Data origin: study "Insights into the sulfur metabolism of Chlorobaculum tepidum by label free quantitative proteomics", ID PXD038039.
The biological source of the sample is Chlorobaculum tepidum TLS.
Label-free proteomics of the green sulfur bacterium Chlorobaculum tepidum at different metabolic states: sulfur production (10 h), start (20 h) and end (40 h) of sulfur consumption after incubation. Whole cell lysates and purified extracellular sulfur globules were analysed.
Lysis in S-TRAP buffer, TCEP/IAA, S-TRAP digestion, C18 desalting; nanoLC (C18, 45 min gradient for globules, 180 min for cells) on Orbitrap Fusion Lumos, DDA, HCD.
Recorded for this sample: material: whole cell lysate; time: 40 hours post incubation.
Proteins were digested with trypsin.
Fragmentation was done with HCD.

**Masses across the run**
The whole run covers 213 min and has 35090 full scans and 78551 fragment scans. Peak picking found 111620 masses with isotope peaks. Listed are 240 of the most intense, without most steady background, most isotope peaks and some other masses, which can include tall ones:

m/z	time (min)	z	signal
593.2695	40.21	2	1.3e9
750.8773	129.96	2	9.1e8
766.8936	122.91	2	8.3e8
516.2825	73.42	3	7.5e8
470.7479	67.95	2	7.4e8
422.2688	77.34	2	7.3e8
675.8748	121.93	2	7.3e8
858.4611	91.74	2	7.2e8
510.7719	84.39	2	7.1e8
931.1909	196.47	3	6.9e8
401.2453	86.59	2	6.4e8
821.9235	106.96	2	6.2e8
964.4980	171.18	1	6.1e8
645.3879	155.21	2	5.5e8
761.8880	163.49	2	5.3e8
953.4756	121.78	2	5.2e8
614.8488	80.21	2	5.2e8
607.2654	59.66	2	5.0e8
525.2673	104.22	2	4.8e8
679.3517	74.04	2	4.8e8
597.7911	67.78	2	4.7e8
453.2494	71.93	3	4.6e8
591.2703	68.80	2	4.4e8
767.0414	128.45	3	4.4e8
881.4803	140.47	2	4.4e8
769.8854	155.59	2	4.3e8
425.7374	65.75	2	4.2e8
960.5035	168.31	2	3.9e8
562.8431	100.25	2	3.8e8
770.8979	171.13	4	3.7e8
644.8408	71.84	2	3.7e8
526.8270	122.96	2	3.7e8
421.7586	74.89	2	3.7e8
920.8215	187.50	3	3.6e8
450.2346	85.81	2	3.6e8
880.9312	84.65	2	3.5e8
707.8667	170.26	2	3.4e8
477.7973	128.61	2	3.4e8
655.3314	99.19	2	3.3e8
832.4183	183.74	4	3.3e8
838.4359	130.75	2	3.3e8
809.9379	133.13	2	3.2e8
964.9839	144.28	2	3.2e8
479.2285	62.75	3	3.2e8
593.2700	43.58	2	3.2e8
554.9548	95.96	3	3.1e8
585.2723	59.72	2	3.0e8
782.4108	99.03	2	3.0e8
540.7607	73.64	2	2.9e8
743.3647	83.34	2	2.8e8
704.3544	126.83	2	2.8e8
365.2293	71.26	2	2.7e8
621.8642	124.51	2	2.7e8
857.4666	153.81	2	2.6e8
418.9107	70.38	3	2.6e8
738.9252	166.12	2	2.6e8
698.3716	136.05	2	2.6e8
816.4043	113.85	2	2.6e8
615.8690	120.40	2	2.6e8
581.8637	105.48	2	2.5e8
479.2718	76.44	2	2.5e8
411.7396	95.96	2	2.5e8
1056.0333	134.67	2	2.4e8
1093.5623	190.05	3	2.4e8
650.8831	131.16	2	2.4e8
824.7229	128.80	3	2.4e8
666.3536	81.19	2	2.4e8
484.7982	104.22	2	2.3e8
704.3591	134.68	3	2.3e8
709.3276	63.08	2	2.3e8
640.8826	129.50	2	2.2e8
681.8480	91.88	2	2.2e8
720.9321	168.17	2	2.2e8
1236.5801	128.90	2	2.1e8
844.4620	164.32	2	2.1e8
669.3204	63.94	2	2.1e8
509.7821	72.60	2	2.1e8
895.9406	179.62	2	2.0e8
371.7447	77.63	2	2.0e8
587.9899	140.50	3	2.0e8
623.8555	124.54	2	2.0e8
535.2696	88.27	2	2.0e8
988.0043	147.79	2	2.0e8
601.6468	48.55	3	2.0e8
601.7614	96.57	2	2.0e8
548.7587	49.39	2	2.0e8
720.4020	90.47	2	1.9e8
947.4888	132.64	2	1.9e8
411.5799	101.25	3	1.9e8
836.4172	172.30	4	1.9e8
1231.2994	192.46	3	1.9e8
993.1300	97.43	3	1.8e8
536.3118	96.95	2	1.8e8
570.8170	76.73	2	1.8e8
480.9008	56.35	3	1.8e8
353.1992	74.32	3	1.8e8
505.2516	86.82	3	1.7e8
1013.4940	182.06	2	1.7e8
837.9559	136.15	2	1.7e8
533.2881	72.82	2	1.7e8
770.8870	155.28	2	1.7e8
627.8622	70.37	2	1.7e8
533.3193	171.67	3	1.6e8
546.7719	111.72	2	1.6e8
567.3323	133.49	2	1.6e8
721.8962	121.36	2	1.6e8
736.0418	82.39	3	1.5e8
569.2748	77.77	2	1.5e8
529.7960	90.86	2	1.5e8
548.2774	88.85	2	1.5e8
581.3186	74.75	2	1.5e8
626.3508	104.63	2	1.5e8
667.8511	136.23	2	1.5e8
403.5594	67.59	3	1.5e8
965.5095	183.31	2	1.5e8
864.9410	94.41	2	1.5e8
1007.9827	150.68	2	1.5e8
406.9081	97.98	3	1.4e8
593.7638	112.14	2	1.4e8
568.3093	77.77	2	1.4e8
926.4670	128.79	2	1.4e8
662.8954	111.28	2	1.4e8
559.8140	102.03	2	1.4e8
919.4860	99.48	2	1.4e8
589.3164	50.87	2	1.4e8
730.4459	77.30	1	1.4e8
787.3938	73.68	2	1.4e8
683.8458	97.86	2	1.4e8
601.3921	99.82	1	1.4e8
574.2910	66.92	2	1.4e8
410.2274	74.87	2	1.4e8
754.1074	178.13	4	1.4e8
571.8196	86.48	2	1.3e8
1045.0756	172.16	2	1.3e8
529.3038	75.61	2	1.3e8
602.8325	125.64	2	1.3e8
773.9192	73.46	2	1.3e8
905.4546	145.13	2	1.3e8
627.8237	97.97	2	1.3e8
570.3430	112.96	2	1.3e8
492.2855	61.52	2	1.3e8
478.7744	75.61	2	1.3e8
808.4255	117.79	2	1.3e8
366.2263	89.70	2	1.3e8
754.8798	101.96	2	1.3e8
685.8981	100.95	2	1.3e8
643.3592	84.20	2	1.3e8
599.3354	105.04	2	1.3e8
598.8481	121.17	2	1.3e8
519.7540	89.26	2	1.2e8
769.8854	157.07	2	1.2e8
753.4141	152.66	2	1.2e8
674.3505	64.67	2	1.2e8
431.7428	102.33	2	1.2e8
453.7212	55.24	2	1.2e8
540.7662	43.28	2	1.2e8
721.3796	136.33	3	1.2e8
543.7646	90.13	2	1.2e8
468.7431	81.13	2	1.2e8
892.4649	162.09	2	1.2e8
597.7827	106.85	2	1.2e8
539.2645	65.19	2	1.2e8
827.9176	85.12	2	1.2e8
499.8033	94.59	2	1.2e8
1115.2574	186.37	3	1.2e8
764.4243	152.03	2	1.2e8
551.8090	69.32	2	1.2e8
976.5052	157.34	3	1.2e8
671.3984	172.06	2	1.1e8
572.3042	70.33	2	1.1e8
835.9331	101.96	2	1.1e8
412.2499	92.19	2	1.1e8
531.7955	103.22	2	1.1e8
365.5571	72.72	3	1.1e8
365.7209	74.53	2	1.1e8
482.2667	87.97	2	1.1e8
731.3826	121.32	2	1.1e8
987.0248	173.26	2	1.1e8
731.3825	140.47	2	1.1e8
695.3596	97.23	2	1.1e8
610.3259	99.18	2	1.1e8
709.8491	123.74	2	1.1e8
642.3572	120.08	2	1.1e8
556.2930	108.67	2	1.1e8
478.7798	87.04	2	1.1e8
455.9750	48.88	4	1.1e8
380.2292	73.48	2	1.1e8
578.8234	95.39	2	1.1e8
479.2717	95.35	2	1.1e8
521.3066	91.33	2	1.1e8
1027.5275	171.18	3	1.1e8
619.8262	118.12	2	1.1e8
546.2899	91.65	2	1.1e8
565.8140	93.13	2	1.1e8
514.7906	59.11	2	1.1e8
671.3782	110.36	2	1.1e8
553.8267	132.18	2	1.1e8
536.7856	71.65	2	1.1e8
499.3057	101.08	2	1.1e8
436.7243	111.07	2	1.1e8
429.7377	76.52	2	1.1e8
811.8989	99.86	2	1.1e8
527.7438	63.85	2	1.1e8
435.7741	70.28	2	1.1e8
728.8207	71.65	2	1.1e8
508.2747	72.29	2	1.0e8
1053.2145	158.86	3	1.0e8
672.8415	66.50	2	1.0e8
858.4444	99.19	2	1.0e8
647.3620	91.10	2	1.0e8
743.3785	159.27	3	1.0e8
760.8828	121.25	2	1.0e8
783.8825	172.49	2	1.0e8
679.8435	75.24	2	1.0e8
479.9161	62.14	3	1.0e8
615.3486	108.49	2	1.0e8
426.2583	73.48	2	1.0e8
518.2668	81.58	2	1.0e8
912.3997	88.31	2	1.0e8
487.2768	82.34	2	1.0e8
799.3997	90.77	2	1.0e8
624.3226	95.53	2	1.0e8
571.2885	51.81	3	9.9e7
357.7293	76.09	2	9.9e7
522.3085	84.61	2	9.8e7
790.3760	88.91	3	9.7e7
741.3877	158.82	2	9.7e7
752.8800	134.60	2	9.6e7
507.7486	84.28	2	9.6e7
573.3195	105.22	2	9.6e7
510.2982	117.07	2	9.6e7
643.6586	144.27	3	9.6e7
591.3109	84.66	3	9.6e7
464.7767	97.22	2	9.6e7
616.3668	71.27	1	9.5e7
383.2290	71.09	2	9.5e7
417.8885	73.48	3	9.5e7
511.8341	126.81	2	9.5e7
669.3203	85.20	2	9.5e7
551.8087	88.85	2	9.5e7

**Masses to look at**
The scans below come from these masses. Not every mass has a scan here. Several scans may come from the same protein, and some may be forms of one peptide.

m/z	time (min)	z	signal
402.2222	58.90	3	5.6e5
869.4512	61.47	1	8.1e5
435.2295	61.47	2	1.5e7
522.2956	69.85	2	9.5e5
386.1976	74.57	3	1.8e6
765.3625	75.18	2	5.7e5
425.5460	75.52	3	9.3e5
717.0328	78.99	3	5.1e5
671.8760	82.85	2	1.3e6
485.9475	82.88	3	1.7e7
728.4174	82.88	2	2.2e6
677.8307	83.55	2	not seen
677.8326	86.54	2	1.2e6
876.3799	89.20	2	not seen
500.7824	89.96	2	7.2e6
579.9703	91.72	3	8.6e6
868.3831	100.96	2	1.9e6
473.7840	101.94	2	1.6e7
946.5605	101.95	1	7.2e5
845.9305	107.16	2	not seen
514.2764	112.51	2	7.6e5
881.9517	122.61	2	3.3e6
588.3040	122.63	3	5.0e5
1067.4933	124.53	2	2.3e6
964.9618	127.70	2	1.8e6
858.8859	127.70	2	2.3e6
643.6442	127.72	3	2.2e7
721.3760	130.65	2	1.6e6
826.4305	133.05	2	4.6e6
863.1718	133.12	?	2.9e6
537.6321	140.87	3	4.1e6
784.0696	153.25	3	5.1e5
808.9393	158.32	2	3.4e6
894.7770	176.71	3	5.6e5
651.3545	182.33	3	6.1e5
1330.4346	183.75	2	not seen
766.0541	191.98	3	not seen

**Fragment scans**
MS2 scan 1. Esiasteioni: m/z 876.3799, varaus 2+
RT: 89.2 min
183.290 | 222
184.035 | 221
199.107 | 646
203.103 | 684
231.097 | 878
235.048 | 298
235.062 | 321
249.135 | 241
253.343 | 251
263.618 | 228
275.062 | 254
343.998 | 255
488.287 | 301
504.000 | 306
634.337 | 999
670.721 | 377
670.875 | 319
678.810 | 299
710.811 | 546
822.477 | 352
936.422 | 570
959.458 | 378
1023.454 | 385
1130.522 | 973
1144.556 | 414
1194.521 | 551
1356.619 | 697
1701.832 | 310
Best candidate: TETPEGNSWDM(ox)AIER
How sure: very likely
Lower-ranked matches: -
Source protein: Uncharacterized protein (CT0059, Q8KGA9)
Ions assigned: 203.103 is a2 | 231.097 is b2 | 488.287 is y4 | 678.810 is y12-CH4SO++ | 710.811 is y12++ | 936.422 is y7 | 959.458 is y8-CH4SO | 1023.454 is y8 | 1130.522 is y10-CH4SO | 1194.521 is y10 | 1356.619 is y12-CH4SO

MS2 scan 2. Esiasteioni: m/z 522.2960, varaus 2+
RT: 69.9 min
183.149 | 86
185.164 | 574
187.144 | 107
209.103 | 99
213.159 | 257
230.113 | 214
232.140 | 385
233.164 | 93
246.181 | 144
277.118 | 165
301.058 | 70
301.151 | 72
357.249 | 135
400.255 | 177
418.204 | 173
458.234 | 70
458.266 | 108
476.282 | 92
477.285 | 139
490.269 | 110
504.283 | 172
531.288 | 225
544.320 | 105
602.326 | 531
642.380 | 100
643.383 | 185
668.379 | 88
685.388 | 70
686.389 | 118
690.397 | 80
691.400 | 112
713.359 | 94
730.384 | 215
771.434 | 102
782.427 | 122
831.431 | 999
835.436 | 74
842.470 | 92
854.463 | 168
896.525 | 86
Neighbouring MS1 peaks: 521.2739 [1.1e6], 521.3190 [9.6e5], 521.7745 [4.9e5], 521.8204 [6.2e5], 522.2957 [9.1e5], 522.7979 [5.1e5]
Best candidate: LVTQALADGR
How sure: near certain
Lower-ranked matches: -
Source protein: Glycosyl transferase, group 1 family protein (CT2207, Q8KAF5)
Ions assigned: 185.164 is a2 | 213.159 is b2 | 230.113 is int TQ | 232.140 is y2 | 301.151 is int TQA | 418.204 is y4 | 531.288 is y5 | 602.326 is y6 | 713.359 is y7-NH3 | 730.384 is y7 | 831.431 is y8

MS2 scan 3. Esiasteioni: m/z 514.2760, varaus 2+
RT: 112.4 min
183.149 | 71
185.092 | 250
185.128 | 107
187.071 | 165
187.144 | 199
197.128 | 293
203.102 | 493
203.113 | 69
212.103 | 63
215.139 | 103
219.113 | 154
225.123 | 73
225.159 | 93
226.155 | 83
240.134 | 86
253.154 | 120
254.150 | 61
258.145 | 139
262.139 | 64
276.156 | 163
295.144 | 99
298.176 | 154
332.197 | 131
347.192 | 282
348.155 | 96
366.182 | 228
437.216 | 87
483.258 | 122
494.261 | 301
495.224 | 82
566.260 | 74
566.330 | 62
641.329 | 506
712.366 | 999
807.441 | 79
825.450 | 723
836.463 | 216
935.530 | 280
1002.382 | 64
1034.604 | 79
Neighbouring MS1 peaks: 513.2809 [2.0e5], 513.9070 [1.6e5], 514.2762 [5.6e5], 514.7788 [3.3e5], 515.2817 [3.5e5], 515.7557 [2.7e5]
Best candidate: TTIAFFAEK
How sure: near certain
Lower-ranked matches: -
Source protein: Release factor glutamine methyltransferase (prmC, Q8KCD5)
Ions assigned: 185.092 is b2-H2O | 185.128 is int IA | 187.144 is int TI-CO | 197.128 is int TI-H2O | 203.102 is b2 | 215.139 is int TI | 219.113 is int AF | 258.145 is y2-H2O | 276.156 is y2 | 295.144 is int FF | 298.176 is b3-H2O | 332.197 is int IAF | 347.192 is y3 | 348.155 is int FAE | 366.182 is int AFF | 437.216 is int AFFA | 494.261 is y4 | 495.224 is int FFAE | 641.329 is y5 | 712.366 is y6 | 807.441 is y7-H2O | 825.450 is y7

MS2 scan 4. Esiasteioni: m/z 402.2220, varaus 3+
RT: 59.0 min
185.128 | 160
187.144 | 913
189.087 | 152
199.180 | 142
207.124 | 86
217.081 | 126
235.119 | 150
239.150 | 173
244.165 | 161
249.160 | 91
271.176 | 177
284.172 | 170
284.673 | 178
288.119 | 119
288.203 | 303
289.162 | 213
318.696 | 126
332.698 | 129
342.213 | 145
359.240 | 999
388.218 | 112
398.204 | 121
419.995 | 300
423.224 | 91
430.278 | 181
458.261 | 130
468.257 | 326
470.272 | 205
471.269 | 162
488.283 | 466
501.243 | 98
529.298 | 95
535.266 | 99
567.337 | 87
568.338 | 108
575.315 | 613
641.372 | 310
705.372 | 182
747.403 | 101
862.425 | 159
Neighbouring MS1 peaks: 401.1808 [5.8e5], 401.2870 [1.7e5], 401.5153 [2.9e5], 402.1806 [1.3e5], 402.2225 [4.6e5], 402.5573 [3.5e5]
Best candidate: TLKDATSEAIR
How sure: near certain
Lower-ranked matches: -
Source protein: Tryptophan synthase beta chain (trpB-1, Q8KF11)
Ions assigned: 185.128 is int AI | 187.144 is a2 | 189.087 is int TS | 217.081 is int SE | 271.176 is y2-NH3 | 288.119 is int DAT | 288.203 is y2 | 342.213 is y3-NH3 | 359.240 is y3 | 458.261 is b4 | 470.272 is y4-H2O | 488.283 is y4 | 529.298 is b5 | 575.315 is y5 | 747.403 is y7 | 862.425 is y8

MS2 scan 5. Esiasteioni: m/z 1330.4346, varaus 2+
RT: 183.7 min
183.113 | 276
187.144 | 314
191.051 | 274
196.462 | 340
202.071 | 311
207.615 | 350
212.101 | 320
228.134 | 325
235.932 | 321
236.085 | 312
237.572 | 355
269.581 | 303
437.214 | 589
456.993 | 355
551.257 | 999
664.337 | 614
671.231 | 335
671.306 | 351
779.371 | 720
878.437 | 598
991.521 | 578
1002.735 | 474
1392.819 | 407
Best candidate: no peptide assigned

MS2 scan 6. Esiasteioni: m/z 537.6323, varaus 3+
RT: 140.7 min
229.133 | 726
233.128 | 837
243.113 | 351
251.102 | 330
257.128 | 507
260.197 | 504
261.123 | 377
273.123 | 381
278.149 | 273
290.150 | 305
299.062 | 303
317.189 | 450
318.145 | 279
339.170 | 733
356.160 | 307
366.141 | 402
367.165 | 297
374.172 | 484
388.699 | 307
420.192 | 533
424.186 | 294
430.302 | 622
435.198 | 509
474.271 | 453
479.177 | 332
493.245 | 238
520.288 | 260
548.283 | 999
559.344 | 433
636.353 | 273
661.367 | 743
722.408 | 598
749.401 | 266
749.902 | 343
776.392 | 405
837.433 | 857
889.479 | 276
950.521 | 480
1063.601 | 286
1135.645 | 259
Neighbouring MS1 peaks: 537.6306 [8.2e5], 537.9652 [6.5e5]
Best candidate: LPEHALLDYEAVLK
How sure: near certain
Lower-ranked matches: -
Source protein: Uncharacterized protein (CT0059, Q8KGA9)
Ions assigned: 260.197 is y2 | 430.302 is y4 | 435.198 is int PEHA | 479.177 is int DYEA | 520.288 is a5 | 548.283 is b5 | 559.344 is y5 | 636.353 is y11++ | 661.367 is b6 | 722.408 is y6 | 749.401 is y13++ | 749.902 is y13++ M+1 | 837.433 is y7 | 889.479 is b8 | 950.521 is y8 | 1063.601 is y9

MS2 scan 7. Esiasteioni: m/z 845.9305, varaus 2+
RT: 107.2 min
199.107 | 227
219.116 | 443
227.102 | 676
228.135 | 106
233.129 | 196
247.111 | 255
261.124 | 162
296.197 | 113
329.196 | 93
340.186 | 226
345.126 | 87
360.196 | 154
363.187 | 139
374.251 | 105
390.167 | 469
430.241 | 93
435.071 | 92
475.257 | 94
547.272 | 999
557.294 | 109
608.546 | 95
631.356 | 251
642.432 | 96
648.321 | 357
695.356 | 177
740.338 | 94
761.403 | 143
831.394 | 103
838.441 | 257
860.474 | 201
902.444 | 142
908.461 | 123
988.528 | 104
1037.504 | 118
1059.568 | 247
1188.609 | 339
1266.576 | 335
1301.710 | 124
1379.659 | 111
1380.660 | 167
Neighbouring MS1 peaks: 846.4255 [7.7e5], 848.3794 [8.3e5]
Best candidate: YPEIEAQVLTPSSEK
How sure: near certain
Lower-ranked matches: -
Source protein: FAD-binding PCMH-type domain-containing protein (CT0170, Q8KG00)
Ions assigned: 199.107 is int TP | 227.102 is int PE | 228.135 is int QV | 233.129 is a2 | 261.124 is b2 | 340.186 is int PEI | 363.187 is y3 | 390.167 is b3 | 547.272 is y5 | 648.321 is y6 | 761.403 is y7 | 831.394 is b7 | 860.474 is y8 | 988.528 is y9 | 1059.568 is y10 | 1188.609 is y11

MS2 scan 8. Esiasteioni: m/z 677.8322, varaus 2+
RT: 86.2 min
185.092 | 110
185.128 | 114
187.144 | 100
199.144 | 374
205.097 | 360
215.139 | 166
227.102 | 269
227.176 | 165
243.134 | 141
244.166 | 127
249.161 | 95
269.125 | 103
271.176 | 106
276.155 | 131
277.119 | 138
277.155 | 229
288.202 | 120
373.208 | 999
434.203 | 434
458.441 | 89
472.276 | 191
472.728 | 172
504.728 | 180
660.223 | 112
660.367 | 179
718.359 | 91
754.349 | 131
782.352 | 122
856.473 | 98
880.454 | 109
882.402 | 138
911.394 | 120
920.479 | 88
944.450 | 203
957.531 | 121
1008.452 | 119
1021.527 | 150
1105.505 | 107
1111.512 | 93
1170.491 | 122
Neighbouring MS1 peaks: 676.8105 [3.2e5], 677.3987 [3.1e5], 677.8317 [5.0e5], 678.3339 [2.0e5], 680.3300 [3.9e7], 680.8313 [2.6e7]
Best candidate: GFETTSM(ox)IVPEK
How sure: near certain
Lower-ranked matches: -
Source protein: Uncharacterized protein (CT0059, Q8KGA9)
Ions assigned: 205.097 is b2 | 276.155 is y2 | 373.208 is y3 | 472.276 is y4 | 856.473 is y8-CH4SO | 920.479 is y8 | 957.531 is y9-CH4SO | 1021.527 is y9

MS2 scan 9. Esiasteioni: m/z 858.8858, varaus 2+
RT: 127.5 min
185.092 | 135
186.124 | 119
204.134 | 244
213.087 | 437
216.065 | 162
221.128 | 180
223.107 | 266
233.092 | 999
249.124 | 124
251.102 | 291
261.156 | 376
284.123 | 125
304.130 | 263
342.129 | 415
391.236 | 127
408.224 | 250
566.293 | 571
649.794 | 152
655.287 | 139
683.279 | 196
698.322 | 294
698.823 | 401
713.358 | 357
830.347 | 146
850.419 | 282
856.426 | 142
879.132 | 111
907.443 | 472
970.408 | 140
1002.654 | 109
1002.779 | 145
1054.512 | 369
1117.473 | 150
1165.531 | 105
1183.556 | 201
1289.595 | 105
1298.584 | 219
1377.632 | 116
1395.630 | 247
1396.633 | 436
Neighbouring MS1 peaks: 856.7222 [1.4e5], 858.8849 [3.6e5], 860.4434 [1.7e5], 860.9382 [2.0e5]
Best candidate: YSAPDEFGHFGTFGGK
How sure: near certain
Lower-ranked matches: -
Source protein: Tryptophan synthase beta chain (trpB-1, Q8KF11)
Ions assigned: 185.092 is int PD-CO | 186.124 is y2-H2O | 204.134 is y2 | 213.087 is int PD | 221.128 is int TF-CO | 223.107 is a2 | 233.092 is b2-H2O | 249.124 is int TF | 251.102 is b2 | 261.156 is y3 | 284.123 is int APD | 304.130 is b3-H2O | 342.129 is int PDE | 408.224 is y4 | 566.293 is y6 | 649.794 is y12++ | 655.287 is b12++ | 683.279 is int PDEFGH | 698.322 is y13++ | 698.823 is y13++ M+1 | 713.358 is y7 | 850.419 is y8 | 907.443 is y9 | 1054.512 is y10 | 1165.531 is y11-H2O | 1183.556 is y11 | 1298.584 is y12 | 1377.632 is y13-H2O | 1395.630 is y13

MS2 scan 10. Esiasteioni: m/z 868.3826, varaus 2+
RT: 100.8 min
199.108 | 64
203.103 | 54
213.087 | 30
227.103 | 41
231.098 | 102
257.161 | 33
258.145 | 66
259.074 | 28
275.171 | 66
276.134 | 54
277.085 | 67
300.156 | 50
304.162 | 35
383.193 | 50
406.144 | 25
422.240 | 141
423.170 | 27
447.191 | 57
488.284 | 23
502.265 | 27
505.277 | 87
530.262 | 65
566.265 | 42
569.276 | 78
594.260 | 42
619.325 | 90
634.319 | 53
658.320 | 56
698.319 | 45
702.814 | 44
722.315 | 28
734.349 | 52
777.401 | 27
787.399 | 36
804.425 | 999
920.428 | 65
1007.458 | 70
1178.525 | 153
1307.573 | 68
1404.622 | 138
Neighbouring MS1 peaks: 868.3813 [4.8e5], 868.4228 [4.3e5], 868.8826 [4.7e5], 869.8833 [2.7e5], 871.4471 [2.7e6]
Against scan 1, the neutral mass is about 15.99 Da lighter. The peaks in common include scan 1's b2 and y4. Moved by the same mass, divided by the ion's charge: that scan's y7 to 920.428, y8 to 1007.458, y10 to 1178.525, y12++ to 702.814.
Best candidate: TETPEGNSWDMAIER
How sure: near certain
Lower-ranked matches: -
Source protein: Uncharacterized protein (CT0059, Q8KGA9)
Ions assigned: 203.103 is a2 | 213.087 is b2-H2O | 231.098 is b2 | 304.162 is y2 | 488.284 is y4 | 619.325 is y5 | 702.814 is y12++ | 734.349 is y6 | 920.428 is y7 | 1007.458 is y8 | 1178.525 is y10 | 1307.573 is y11 | 1404.622 is y12

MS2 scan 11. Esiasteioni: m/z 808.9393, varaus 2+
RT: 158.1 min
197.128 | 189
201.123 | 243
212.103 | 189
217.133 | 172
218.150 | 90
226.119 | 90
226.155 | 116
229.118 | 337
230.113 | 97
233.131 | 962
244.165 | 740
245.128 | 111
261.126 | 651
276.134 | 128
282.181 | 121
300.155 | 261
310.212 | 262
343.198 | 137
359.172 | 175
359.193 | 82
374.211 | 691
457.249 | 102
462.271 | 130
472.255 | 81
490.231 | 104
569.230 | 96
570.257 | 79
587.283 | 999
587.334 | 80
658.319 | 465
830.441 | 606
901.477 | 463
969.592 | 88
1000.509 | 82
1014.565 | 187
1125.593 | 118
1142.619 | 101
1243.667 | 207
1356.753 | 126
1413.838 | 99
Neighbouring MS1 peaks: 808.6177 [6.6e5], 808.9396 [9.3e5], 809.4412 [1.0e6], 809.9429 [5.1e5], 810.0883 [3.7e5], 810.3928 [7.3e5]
Best candidate: M(ox)LLTQIAPNFLDPK
How sure: near certain
Lower-ranked matches: -
Source protein: Major intrinsic protein (CT1472, Q8KCF0)
Ions assigned: 197.128 is b2-CH4SO | 201.123 is int LD-CO | 212.103 is int PN | 226.155 is y2-H2O | 229.118 is int LD | 230.113 is int TQ | 233.131 is a2 | 244.165 is y2 | 261.126 is b2 | 282.181 is int IAP | 310.212 is b3-CH4SO | 343.198 is int LTQ | 359.172 is int PNF | 359.193 is y3 | 374.211 is b3 | 457.249 is b4-H2O | 472.255 is int PNFL | 490.231 is int NFLD | 587.283 is int PNFLD | 830.441 is y7 | 901.477 is y8 | 1014.565 is y9 | 1125.593 is y10-NH3 | 1142.619 is y10 | 1243.667 is y11 | 1356.753 is y12

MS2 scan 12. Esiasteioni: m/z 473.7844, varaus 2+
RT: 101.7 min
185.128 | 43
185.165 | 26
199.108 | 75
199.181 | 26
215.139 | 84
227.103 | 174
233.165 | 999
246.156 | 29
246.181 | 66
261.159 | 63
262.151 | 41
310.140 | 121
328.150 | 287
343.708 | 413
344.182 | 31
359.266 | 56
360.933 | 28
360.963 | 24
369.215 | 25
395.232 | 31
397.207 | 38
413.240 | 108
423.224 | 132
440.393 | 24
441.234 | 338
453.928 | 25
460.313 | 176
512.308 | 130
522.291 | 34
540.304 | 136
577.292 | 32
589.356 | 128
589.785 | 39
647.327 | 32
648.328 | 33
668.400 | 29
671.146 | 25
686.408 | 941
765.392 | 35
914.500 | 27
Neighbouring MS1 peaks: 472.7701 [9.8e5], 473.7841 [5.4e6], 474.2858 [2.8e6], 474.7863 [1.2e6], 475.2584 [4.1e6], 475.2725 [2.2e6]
Best candidate: FIPETLVK
How sure: near certain
Lower-ranked matches: -
Source protein: Tryptophan synthase beta chain (trpB-1, Q8KF11)
Ions assigned: 199.108 is int PE-CO | 215.139 is int TL | 227.103 is int PE | 233.165 is a2 | 246.181 is y2 | 261.159 is b2 | 310.140 is int PET-H2O | 328.150 is int PET | 343.708 is y6++ | 344.182 is int ETL | 359.266 is y3 | 441.234 is int IPET | 460.313 is y4 | 540.304 is int PETLV | 589.356 is y5 | 668.400 is y6-H2O | 686.408 is y6

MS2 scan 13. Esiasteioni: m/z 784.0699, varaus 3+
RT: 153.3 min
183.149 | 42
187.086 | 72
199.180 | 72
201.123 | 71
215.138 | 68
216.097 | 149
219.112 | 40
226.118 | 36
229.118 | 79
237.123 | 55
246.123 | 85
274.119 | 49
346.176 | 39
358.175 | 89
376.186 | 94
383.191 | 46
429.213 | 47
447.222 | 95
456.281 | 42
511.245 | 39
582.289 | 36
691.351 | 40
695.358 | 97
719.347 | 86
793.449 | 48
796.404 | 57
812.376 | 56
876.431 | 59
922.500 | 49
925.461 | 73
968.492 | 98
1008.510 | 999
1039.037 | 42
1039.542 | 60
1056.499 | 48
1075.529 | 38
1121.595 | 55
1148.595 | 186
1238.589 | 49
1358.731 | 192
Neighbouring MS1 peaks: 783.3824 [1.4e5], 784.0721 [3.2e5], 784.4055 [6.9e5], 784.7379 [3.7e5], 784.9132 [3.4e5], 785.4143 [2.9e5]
Best candidate: SWPGLDGAAHPLPEEYAALVTR
How sure: toss-up
Lower-ranked matches: -
Source protein: Glycerophosphoryl diester phosphodiesterase (ugpQ, Q8KG89), if the peptide is right
Ions assigned: 246.123 is a2 | 274.119 is b2 | 793.449 is y7 | 922.500 is y8 | 1039.037 is y20++ | 1039.542 is y20++ M+1 | 1148.595 is y10 | 1358.731 is y12
Apparently also in the isolation window: EVFAIPGSIFSGTSR (2+), giving 229.118 is b2 | 376.186 is b3 | 447.222 is b4 | 1008.510 is y10 | 1121.595 is y11

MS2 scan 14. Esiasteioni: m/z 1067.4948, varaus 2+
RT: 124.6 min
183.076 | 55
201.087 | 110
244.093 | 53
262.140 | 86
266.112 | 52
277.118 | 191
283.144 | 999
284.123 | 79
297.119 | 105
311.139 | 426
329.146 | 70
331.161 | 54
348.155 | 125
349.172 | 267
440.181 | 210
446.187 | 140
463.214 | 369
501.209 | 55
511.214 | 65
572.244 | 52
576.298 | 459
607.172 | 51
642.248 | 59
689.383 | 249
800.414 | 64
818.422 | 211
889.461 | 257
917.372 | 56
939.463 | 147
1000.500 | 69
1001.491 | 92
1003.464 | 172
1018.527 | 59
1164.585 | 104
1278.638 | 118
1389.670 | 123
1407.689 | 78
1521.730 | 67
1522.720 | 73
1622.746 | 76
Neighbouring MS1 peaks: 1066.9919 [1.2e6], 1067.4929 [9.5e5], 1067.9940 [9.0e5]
Best candidate: no peptide assigned
Seems to contain ions of: YFEATDQNFQAEILNSDK (2+), giving 262.140 is y2 | 311.139 is b2 | 349.172 is y3 | 440.181 is b3 | 463.214 is y4 | 576.298 is y5 | 689.383 is y6 | 818.422 is y7 | 889.461 is y8 | 1164.585 is y10 | 1278.638 is y11

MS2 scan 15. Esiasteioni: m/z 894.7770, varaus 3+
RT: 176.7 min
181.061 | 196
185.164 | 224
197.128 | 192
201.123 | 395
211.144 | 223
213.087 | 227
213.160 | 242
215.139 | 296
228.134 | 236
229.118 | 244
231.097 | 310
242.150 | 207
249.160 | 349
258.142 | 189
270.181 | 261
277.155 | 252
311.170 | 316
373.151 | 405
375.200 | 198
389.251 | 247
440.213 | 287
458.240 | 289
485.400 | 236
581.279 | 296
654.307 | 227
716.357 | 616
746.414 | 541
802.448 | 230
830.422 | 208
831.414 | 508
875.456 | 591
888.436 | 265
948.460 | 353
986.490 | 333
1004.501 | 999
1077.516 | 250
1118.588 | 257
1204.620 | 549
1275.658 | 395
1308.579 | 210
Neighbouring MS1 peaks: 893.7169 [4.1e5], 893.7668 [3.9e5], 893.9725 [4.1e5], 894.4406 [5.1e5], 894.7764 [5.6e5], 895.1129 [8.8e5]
Best candidate: no peptide assigned

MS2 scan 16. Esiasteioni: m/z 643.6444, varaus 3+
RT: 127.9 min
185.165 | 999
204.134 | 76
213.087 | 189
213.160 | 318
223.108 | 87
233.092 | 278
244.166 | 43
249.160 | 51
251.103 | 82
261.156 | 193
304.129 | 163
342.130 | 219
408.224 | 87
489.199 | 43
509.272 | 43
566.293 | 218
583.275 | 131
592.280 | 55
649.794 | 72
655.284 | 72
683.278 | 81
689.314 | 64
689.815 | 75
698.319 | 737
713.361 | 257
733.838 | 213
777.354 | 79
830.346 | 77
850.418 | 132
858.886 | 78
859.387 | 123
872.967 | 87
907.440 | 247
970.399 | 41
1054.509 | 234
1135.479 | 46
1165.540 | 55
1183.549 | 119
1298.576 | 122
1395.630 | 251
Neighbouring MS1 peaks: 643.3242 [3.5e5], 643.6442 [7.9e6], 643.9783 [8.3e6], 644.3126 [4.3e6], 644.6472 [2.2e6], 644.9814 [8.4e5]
Compared with scan 9, this peptide measures about 212.15 Da heavier. The two peak together, so the shorter may have broken off the longer in the ion source. Recurring here: scan 9's y8, y9, y10, y11, y12, y12++, y13 and y13++.
Best candidate: VIYSAPDEFGHFGTFGGK
How sure: near certain
Lower-ranked matches: -
Source protein: Tryptophan synthase beta chain (trpB-1, Q8KF11)
Ions assigned: 185.165 is a2 | 204.134 is y2 | 213.087 is int PD | 213.160 is b2 | 223.108 is int YS-CO | 233.092 is int YS-H2O | 251.103 is int YS | 261.156 is y3 | 342.130 is int PDE | 408.224 is y4 | 489.199 is int PDEF | 509.272 is y5 | 566.293 is y6 | 583.275 is y11-H2O++ | 592.280 is y11++ | 649.794 is y12++ | 683.278 is int PDEFGH | 689.314 is y13-H2O++ | 689.815 is y13-H2O++ M+1 | 698.319 is y13++ | 713.361 is y7 | 733.838 is y14++ | 777.354 is y15++ | 850.418 is y8 | 858.886 is y16++ | 859.387 is y16++ M+1 | 907.440 is y9 | 1054.509 is y10 | 1165.540 is y11-H2O | 1183.549 is y11 | 1298.576 is y12 | 1395.630 is y13

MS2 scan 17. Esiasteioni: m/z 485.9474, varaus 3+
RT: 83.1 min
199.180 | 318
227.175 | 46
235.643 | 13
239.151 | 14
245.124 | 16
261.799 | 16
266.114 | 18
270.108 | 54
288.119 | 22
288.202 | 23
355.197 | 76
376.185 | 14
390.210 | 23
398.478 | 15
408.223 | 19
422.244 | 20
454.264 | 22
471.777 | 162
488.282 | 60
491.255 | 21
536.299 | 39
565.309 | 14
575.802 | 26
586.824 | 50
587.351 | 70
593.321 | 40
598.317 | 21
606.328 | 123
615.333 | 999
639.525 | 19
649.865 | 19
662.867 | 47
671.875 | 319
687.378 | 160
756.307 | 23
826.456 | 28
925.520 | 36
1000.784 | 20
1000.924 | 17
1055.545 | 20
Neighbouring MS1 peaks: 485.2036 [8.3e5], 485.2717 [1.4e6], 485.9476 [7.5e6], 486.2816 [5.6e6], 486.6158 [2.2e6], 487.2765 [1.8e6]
Best candidate: LLGTEVRPVTAGSR
How sure: near certain
Lower-ranked matches: -
Source protein: Tryptophan synthase beta chain (trpB-1, Q8KF11)
Ions assigned: 199.180 is a2 | 227.175 is b2 | 245.124 is y2-NH3 | 270.108 is int GTE-H2O | 288.119 is int GTE | 390.210 is y4 | 422.244 is y8++ | 471.777 is y9++ | 491.255 is y5 | 536.299 is y10++ | 586.824 is y11++ | 606.328 is y12-H2O++ | 615.333 is y12++ | 662.867 is y13-H2O++ | 671.875 is y13++ | 687.378 is y7 | 826.456 is y8-NH3 | 925.520 is y9-NH3

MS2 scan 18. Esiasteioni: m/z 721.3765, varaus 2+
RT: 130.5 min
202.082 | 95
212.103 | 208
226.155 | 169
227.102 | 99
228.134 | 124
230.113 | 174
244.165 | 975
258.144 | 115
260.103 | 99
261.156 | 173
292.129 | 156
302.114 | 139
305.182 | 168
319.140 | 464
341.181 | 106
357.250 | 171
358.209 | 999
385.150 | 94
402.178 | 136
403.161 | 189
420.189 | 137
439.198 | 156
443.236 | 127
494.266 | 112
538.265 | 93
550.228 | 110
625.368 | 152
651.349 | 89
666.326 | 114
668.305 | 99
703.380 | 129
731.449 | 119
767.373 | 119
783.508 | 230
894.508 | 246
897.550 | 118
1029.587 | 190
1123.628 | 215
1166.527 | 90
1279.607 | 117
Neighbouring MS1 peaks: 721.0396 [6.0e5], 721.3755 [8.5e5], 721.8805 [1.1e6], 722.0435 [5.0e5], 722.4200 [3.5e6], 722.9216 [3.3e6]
Best candidate: NGFTQYQFVIPK
How sure: near certain
Lower-ranked matches: -
Source protein: FAD-binding PCMH-type domain-containing protein (CT0170, Q8KG00)
Ions assigned: 226.155 is y2-H2O | 244.165 is y2 | 302.114 is b3-NH3 | 319.140 is b3 | 357.250 is y3 | 402.178 is b4-H2O | 403.161 is b4-NH3 | 420.189 is b4 | 439.198 is int YQF | 538.265 is int YQFV | 731.449 is y6 | 894.508 is y7

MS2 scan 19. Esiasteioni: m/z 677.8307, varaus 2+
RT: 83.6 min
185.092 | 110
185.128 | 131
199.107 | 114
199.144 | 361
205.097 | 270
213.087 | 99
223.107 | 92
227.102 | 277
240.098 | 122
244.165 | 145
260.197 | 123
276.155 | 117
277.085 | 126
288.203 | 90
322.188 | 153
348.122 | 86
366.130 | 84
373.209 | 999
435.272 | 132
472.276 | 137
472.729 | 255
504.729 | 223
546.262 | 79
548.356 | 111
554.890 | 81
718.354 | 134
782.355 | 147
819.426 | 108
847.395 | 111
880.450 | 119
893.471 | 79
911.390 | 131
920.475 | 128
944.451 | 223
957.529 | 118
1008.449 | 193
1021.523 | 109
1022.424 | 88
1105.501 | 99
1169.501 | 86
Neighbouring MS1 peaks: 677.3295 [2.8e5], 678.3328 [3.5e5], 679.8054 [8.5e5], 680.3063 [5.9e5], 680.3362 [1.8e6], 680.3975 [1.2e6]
Same precursor as scan 8, but 3 min earlier. Recurring here: scan 8's b2, y2, y3, y4, y8 and y9.
Best candidate: GFETTSM(ox)IVPEK
How sure: near certain
Lower-ranked matches: -
Source protein: Uncharacterized protein (CT0059, Q8KGA9)
Ions assigned: 205.097 is b2 | 276.155 is y2 | 373.209 is y3 | 472.276 is y4 | 819.426 is y7 | 920.475 is y8 | 957.529 is y9-CH4SO | 1021.523 is y9

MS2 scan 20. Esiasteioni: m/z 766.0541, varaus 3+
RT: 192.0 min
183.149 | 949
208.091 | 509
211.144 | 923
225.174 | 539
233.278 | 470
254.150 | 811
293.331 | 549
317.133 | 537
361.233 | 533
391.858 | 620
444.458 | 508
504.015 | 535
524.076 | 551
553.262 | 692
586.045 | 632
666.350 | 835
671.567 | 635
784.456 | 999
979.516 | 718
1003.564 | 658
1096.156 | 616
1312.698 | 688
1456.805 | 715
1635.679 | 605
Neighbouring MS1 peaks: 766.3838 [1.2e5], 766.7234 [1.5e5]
Best candidate: none found

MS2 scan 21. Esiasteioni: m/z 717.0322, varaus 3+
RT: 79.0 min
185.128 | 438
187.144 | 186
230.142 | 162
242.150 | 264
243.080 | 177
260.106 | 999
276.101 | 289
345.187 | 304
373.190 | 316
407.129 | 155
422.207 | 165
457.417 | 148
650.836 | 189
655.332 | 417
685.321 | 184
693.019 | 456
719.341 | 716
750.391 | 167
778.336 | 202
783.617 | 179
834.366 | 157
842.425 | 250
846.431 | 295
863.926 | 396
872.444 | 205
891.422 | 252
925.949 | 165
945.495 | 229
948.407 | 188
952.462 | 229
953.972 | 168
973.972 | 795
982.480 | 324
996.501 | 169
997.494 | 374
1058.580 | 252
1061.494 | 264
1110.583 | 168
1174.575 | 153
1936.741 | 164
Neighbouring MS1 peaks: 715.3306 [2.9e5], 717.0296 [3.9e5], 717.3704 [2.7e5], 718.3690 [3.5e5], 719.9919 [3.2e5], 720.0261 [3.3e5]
Best candidate: unassigned

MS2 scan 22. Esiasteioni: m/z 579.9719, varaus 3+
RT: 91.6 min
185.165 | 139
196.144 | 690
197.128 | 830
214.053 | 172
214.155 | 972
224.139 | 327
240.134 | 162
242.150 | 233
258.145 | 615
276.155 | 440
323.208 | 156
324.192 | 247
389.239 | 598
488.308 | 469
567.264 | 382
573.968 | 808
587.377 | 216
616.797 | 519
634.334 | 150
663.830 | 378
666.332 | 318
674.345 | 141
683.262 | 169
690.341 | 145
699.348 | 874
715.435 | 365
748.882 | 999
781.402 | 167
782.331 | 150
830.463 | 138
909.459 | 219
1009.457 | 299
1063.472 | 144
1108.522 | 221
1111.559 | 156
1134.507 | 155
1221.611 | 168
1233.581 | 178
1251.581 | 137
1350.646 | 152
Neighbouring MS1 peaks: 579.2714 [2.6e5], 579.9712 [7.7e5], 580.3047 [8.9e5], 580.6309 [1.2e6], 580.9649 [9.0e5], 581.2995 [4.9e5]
Best candidate: no peptide assigned

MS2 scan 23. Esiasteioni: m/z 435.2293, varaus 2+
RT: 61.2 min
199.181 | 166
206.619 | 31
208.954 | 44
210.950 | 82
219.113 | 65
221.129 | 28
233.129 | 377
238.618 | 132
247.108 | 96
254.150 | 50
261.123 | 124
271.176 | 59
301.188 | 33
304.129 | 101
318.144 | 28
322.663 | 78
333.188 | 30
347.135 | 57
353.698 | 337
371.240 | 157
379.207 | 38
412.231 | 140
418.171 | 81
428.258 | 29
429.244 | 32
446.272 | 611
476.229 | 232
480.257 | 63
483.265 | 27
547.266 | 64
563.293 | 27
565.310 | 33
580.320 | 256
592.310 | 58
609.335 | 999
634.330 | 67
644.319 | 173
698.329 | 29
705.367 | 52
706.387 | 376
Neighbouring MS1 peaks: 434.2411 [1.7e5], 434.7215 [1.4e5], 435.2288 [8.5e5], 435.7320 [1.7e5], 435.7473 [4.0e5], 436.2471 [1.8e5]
Best candidate: YPYGTIR
How sure: near certain
Lower-ranked matches: -
Source protein: Uncharacterized protein (CT0059, Q8KGA9)
Ions assigned: 233.129 is a2 | 261.123 is b2 | 271.176 is y2-NH3 | 318.144 is int PYG | 353.698 is y6++ | 371.240 is y3-H2O | 428.258 is y4-H2O | 429.244 is y4-NH3 | 446.272 is y4 | 592.310 is y5-NH3 | 609.335 is y5 | 706.387 is y6

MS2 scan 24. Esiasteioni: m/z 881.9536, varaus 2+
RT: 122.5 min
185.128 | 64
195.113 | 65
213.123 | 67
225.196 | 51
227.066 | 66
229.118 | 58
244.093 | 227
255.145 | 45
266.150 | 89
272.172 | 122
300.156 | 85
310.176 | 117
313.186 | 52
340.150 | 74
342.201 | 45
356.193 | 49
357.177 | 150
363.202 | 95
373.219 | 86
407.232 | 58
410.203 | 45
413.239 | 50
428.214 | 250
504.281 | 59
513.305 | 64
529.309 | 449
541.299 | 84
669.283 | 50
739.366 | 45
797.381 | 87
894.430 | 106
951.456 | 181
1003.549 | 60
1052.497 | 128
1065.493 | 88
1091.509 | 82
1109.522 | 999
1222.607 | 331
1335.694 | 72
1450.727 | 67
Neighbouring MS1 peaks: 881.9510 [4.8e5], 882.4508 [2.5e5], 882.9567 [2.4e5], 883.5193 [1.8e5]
Best candidate: ALQDLIGTGSYDGVTPR
How sure: near certain
Lower-ranked matches: -
Source protein: FAD-binding PCMH-type domain-containing protein (CT0170, Q8KG00)
Ions assigned: 185.128 is b2 | 229.118 is int DL | 244.093 is int QD | 255.145 is y2-NH3 | 272.172 is y2 | 313.186 is b3 | 342.201 is int DLI | 356.193 is y3-NH3 | 357.177 is int LQD | 373.219 is y3 | 410.203 is b4-H2O | 428.214 is b4 | 513.305 is a5 | 529.309 is y5 | 541.299 is b5 | 894.430 is y8 | 951.456 is y9 | 1052.497 is y10 | 1091.509 is y11-H2O | 1109.522 is y11 | 1222.607 is y12 | 1335.694 is y13 | 1450.727 is y14

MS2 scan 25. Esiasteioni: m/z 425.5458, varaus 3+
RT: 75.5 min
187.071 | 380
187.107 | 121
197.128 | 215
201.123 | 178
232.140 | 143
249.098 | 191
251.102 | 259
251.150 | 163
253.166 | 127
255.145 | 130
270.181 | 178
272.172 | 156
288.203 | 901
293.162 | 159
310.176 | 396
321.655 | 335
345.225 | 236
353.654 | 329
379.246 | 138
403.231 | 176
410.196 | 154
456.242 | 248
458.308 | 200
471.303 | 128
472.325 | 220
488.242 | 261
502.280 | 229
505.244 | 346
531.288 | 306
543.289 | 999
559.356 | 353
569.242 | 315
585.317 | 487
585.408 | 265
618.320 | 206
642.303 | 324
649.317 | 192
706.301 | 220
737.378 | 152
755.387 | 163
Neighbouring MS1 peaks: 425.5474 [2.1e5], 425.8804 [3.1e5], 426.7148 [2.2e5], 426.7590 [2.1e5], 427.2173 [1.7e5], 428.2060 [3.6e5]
Best candidate: GEIGVLHGSM(ox)MK
How sure: toss-up
Lower-ranked matches: GEIGVLHGSMM(ox)K (toss-up)
Too few site-determining ions to place the modification firmly.
Source protein: Tryptophan synthase beta chain (trpB-1, Q8KF11)
Ions assigned (best match): 187.071 is b2 | 321.655 is y6-CH4SO++ | 353.654 is y6++ | 410.196 is y7++ | 456.242 is b5 | 488.242 is y9++ | 505.244 is y5-CH4SO | 569.242 is y5 | 642.303 is y6-CH4SO | 706.301 is y6 | 755.387 is y7-CH4SO
Apparently also in the isolation window: LRGTDLSGADLR (3+), giving 288.203 is y2 | 403.231 is y3 | 531.288 is y5 | 543.289 is b5 | 618.320 is y6

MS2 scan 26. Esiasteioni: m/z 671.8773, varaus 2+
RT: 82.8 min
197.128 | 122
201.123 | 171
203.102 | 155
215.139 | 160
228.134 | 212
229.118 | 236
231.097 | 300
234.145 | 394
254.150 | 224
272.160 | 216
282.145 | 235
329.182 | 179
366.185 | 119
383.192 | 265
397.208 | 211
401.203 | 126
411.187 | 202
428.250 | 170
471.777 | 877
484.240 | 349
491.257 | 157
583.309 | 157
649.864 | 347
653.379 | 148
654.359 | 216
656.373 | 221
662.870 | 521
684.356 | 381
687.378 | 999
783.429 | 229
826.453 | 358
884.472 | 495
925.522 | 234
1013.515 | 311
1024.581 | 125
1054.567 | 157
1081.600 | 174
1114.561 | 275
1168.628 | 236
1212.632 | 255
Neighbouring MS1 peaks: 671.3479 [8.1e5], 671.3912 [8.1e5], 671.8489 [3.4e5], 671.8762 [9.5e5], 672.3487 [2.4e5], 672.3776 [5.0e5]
Relative to scan 17, this peptide measures about 113.08 Da lighter. The two peak together, so the shorter may have broken off the longer in the ion source. Recurring here: that scan's y5, y7 and y9++.
Best candidate: LGTEVRPVTAGSR
How sure: near certain
Lower-ranked matches: -
Source protein: Tryptophan synthase beta chain (trpB-1, Q8KF11)
Ions assigned: 197.128 is int PV | 201.123 is int VT | 203.102 is int TE-CO | 229.118 is int EV | 231.097 is int TE | 254.150 is b3-H2O | 272.160 is b3 | 329.182 is int VTAG | 383.192 is b4-H2O | 401.203 is b4 | 471.777 is y9++ | 491.257 is y5 | 656.373 is b6 | 662.870 is p-H2O++ | 687.378 is y7 | 826.453 is y8-NH3 | 925.522 is y9-NH3 | 1024.581 is b10 | 1054.567 is y10-NH3 | 1081.600 is b11 | 1168.628 is b12 | 1212.632 is y12-NH3

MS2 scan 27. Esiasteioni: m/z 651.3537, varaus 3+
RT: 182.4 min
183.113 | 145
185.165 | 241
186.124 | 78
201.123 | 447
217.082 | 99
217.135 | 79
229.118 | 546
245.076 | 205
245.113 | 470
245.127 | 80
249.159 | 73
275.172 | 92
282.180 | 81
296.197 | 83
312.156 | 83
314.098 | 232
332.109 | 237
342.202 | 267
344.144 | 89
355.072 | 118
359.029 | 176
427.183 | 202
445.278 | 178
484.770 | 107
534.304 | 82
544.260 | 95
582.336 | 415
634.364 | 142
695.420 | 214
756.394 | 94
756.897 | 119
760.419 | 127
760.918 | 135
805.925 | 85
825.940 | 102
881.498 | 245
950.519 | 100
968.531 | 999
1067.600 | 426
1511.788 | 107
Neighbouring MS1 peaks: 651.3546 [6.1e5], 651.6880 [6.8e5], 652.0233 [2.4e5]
Best candidate: LDLVDESLVSWLHGLGAK
How sure: near certain
Lower-ranked matches: -
Source protein: Glycerophosphoryl diester phosphodiesterase (ugpQ, Q8KG89)
Ions assigned: 201.123 is a2 | 217.082 is int ES | 229.118 is b2 | 245.076 is int DE | 275.172 is y3 | 314.098 is int DES-H2O | 332.109 is int DES | 342.202 is b3 | 344.144 is int VDE | 445.278 is y5 | 484.770 is y9++ | 534.304 is y10++ | 582.336 is y6 | 634.364 is y12++ | 695.420 is y7 | 756.394 is y14++ | 756.897 is y14++ M+1 | 805.925 is y15++ | 881.498 is y8 | 950.519 is y9-H2O | 968.531 is y9 | 1067.600 is y10 | 1511.788 is y14

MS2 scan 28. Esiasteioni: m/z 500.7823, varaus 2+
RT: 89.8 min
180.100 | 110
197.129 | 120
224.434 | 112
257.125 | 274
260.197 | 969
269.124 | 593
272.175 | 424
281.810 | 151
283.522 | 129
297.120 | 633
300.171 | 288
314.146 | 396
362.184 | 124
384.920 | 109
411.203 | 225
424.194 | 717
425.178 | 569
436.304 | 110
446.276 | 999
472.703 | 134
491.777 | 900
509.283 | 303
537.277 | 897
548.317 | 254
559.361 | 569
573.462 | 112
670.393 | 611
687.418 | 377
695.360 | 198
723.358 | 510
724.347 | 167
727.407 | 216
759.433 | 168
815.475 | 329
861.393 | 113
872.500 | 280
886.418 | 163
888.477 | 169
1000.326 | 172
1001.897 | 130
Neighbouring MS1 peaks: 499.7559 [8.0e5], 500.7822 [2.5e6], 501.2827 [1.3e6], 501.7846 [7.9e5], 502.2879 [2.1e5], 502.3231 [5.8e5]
Best candidate: QGGAQIWLK
How sure: near certain
Lower-ranked matches: -
Source protein: Tryptophan synthase beta chain (trpB-1, Q8KF11)
Ions assigned: 257.125 is int GAQ | 260.197 is y2 | 272.175 is int IW-CO | 297.120 is b4-NH3 | 300.171 is int IW | 314.146 is b4 | 424.194 is b5-H2O | 425.178 is b5-NH3 | 446.276 is y3 | 491.777 is p-H2O++ | 537.277 is b6-H2O | 559.361 is y4 | 670.393 is y5-NH3 | 687.418 is y5 | 723.358 is b7-H2O | 724.347 is b7-NH3 | 815.475 is y7 | 872.500 is y8

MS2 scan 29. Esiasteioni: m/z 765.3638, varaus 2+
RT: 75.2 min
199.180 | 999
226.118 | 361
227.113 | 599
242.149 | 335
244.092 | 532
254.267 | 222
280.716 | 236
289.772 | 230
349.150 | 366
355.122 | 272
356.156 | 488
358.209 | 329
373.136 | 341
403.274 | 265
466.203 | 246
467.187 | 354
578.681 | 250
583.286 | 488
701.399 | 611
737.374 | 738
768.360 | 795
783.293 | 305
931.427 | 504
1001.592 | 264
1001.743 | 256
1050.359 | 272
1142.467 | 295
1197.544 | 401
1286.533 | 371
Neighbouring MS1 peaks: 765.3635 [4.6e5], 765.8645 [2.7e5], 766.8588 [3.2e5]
Best candidate: LLQDEYGQVQEAH
How sure: very likely
Lower-ranked matches: -
Source protein: Tryptophan synthase beta chain (trpB-1, Q8KF11)
Ions assigned: 199.180 is a2 | 227.113 is y2 | 242.149 is int LQ | 244.092 is int QD | 349.150 is int YGQ | 355.122 is int QDE-H2O | 356.156 is y3 | 373.136 is int QDE | 466.203 is y4-H2O | 467.187 is y4-NH3 | 583.286 is y5 | 768.360 is y7 | 931.427 is y8 | 1286.533 is y11-NH3

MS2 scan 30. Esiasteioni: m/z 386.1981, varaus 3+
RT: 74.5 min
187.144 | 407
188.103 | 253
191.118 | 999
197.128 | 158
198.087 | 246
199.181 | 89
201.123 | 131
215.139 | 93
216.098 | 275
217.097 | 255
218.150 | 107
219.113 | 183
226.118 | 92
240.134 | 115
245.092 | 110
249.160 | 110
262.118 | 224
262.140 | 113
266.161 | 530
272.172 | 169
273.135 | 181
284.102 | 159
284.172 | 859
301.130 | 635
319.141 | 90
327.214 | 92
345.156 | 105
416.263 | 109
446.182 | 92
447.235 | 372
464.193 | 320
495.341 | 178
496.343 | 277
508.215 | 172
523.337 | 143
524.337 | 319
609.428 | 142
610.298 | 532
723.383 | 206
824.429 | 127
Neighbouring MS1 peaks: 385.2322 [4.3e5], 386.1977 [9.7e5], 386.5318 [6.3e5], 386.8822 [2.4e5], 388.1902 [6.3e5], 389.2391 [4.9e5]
Best candidate: AFNTLYYHK
How sure: near certain
Lower-ranked matches: -
Source protein: FAD-binding PCMH-type domain-containing protein (CT0170, Q8KG00)
Ions assigned: 191.118 is a2 | 219.113 is b2 | 266.161 is y2-H2O | 284.172 is y2 | 447.235 is y3 | 464.193 is int YYH | 610.298 is y4 | 723.383 is y5 | 824.429 is y6

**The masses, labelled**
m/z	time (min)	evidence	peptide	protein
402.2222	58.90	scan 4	TLKDATSEAIR	trpB-1
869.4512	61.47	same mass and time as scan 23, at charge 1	YPYGTIR	Uncharacterized protein (Q8KGA9)
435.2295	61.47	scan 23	YPYGTIR	Uncharacterized protein (Q8KGA9)
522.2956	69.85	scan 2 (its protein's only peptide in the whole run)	LVTQALADGR	Glycosyl transferase, group 1 family protein (Q8KAF5) (rests on one peptide)
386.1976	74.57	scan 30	AFNTLYYHK	FAD-binding PCMH-type domain-containing protein (Q8KG00)
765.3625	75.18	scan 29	LLQDEYGQVQEAH	trpB-1
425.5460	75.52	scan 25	GEIGVLHGSM(ox)MK (site uncertain)	trpB-1
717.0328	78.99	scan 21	unknown	-
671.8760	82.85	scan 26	LGTEVRPVTAGSR	trpB-1
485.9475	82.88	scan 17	LLGTEVRPVTAGSR	trpB-1
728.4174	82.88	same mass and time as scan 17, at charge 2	LLGTEVRPVTAGSR	trpB-1
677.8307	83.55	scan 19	GFETTSM(ox)IVPEK	Uncharacterized protein (Q8KGA9)
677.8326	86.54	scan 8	GFETTSM(ox)IVPEK	Uncharacterized protein (Q8KGA9)
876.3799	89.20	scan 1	TETPEGNSWDM(ox)AIER	Uncharacterized protein (Q8KGA9)
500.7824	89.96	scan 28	QGGAQIWLK	trpB-1
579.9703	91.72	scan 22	unknown	-
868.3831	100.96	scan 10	TETPEGNSWDMAIER	Uncharacterized protein (Q8KGA9)
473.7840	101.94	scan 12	FIPETLVK	trpB-1
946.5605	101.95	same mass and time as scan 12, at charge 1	FIPETLVK	trpB-1
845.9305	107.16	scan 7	YPEIEAQVLTPSSEK	FAD-binding PCMH-type domain-containing protein (Q8KG00)
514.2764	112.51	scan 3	TTIAFFAEK	prmC
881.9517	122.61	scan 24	ALQDLIGTGSYDGVTPR	FAD-binding PCMH-type domain-containing protein (Q8KG00)
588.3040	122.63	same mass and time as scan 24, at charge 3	ALQDLIGTGSYDGVTPR	FAD-binding PCMH-type domain-containing protein (Q8KG00)
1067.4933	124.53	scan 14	unknown	-
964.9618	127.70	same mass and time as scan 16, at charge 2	VIYSAPDEFGHFGTFGGK	trpB-1
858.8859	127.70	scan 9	YSAPDEFGHFGTFGGK	trpB-1
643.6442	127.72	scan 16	VIYSAPDEFGHFGTFGGK	trpB-1
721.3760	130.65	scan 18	NGFTQYQFVIPK	FAD-binding PCMH-type domain-containing protein (Q8KG00)
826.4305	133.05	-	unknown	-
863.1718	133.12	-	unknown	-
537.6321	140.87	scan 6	LPEHALLDYEAVLK	Uncharacterized protein (Q8KGA9)
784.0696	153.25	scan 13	SWPGLDGAAHPLPEEYAALVTR (uncertain)	ugpQ, if the peptide is right
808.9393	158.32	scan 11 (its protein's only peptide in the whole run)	M(ox)LLTQIAPNFLDPK	Major intrinsic protein (Q8KCF0) (rests on one peptide)
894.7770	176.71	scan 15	unknown	-
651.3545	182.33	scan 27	LDLVDESLVSWLHGLGAK	ugpQ
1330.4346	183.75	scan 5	unknown	-
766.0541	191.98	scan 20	unknown	-

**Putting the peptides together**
- Scans 1, 6, 8, 10, 19 and 23: 4 peptides of Uncharacterized protein (CT0059, Q8KGA9). These scans cover residues 158-164, 169-197 and 200-211 of its 244 residues.
- Scans 4, 9, 12, 16, 17, 25, 26, 28 and 29: 9 peptides of Tryptophan synthase beta chain (trpB-1, Q8KF11). These scans cover residues 5-30, 76-84, 159-183 and 282-306 of its 400 residues.
- Scans 7, 18, 24 and 30: 4 peptides of FAD-binding PCMH-type domain-containing protein (CT0170, Q8KG00). These scans cover residues 9-40, 263-271 and 303-314 of its 435 residues.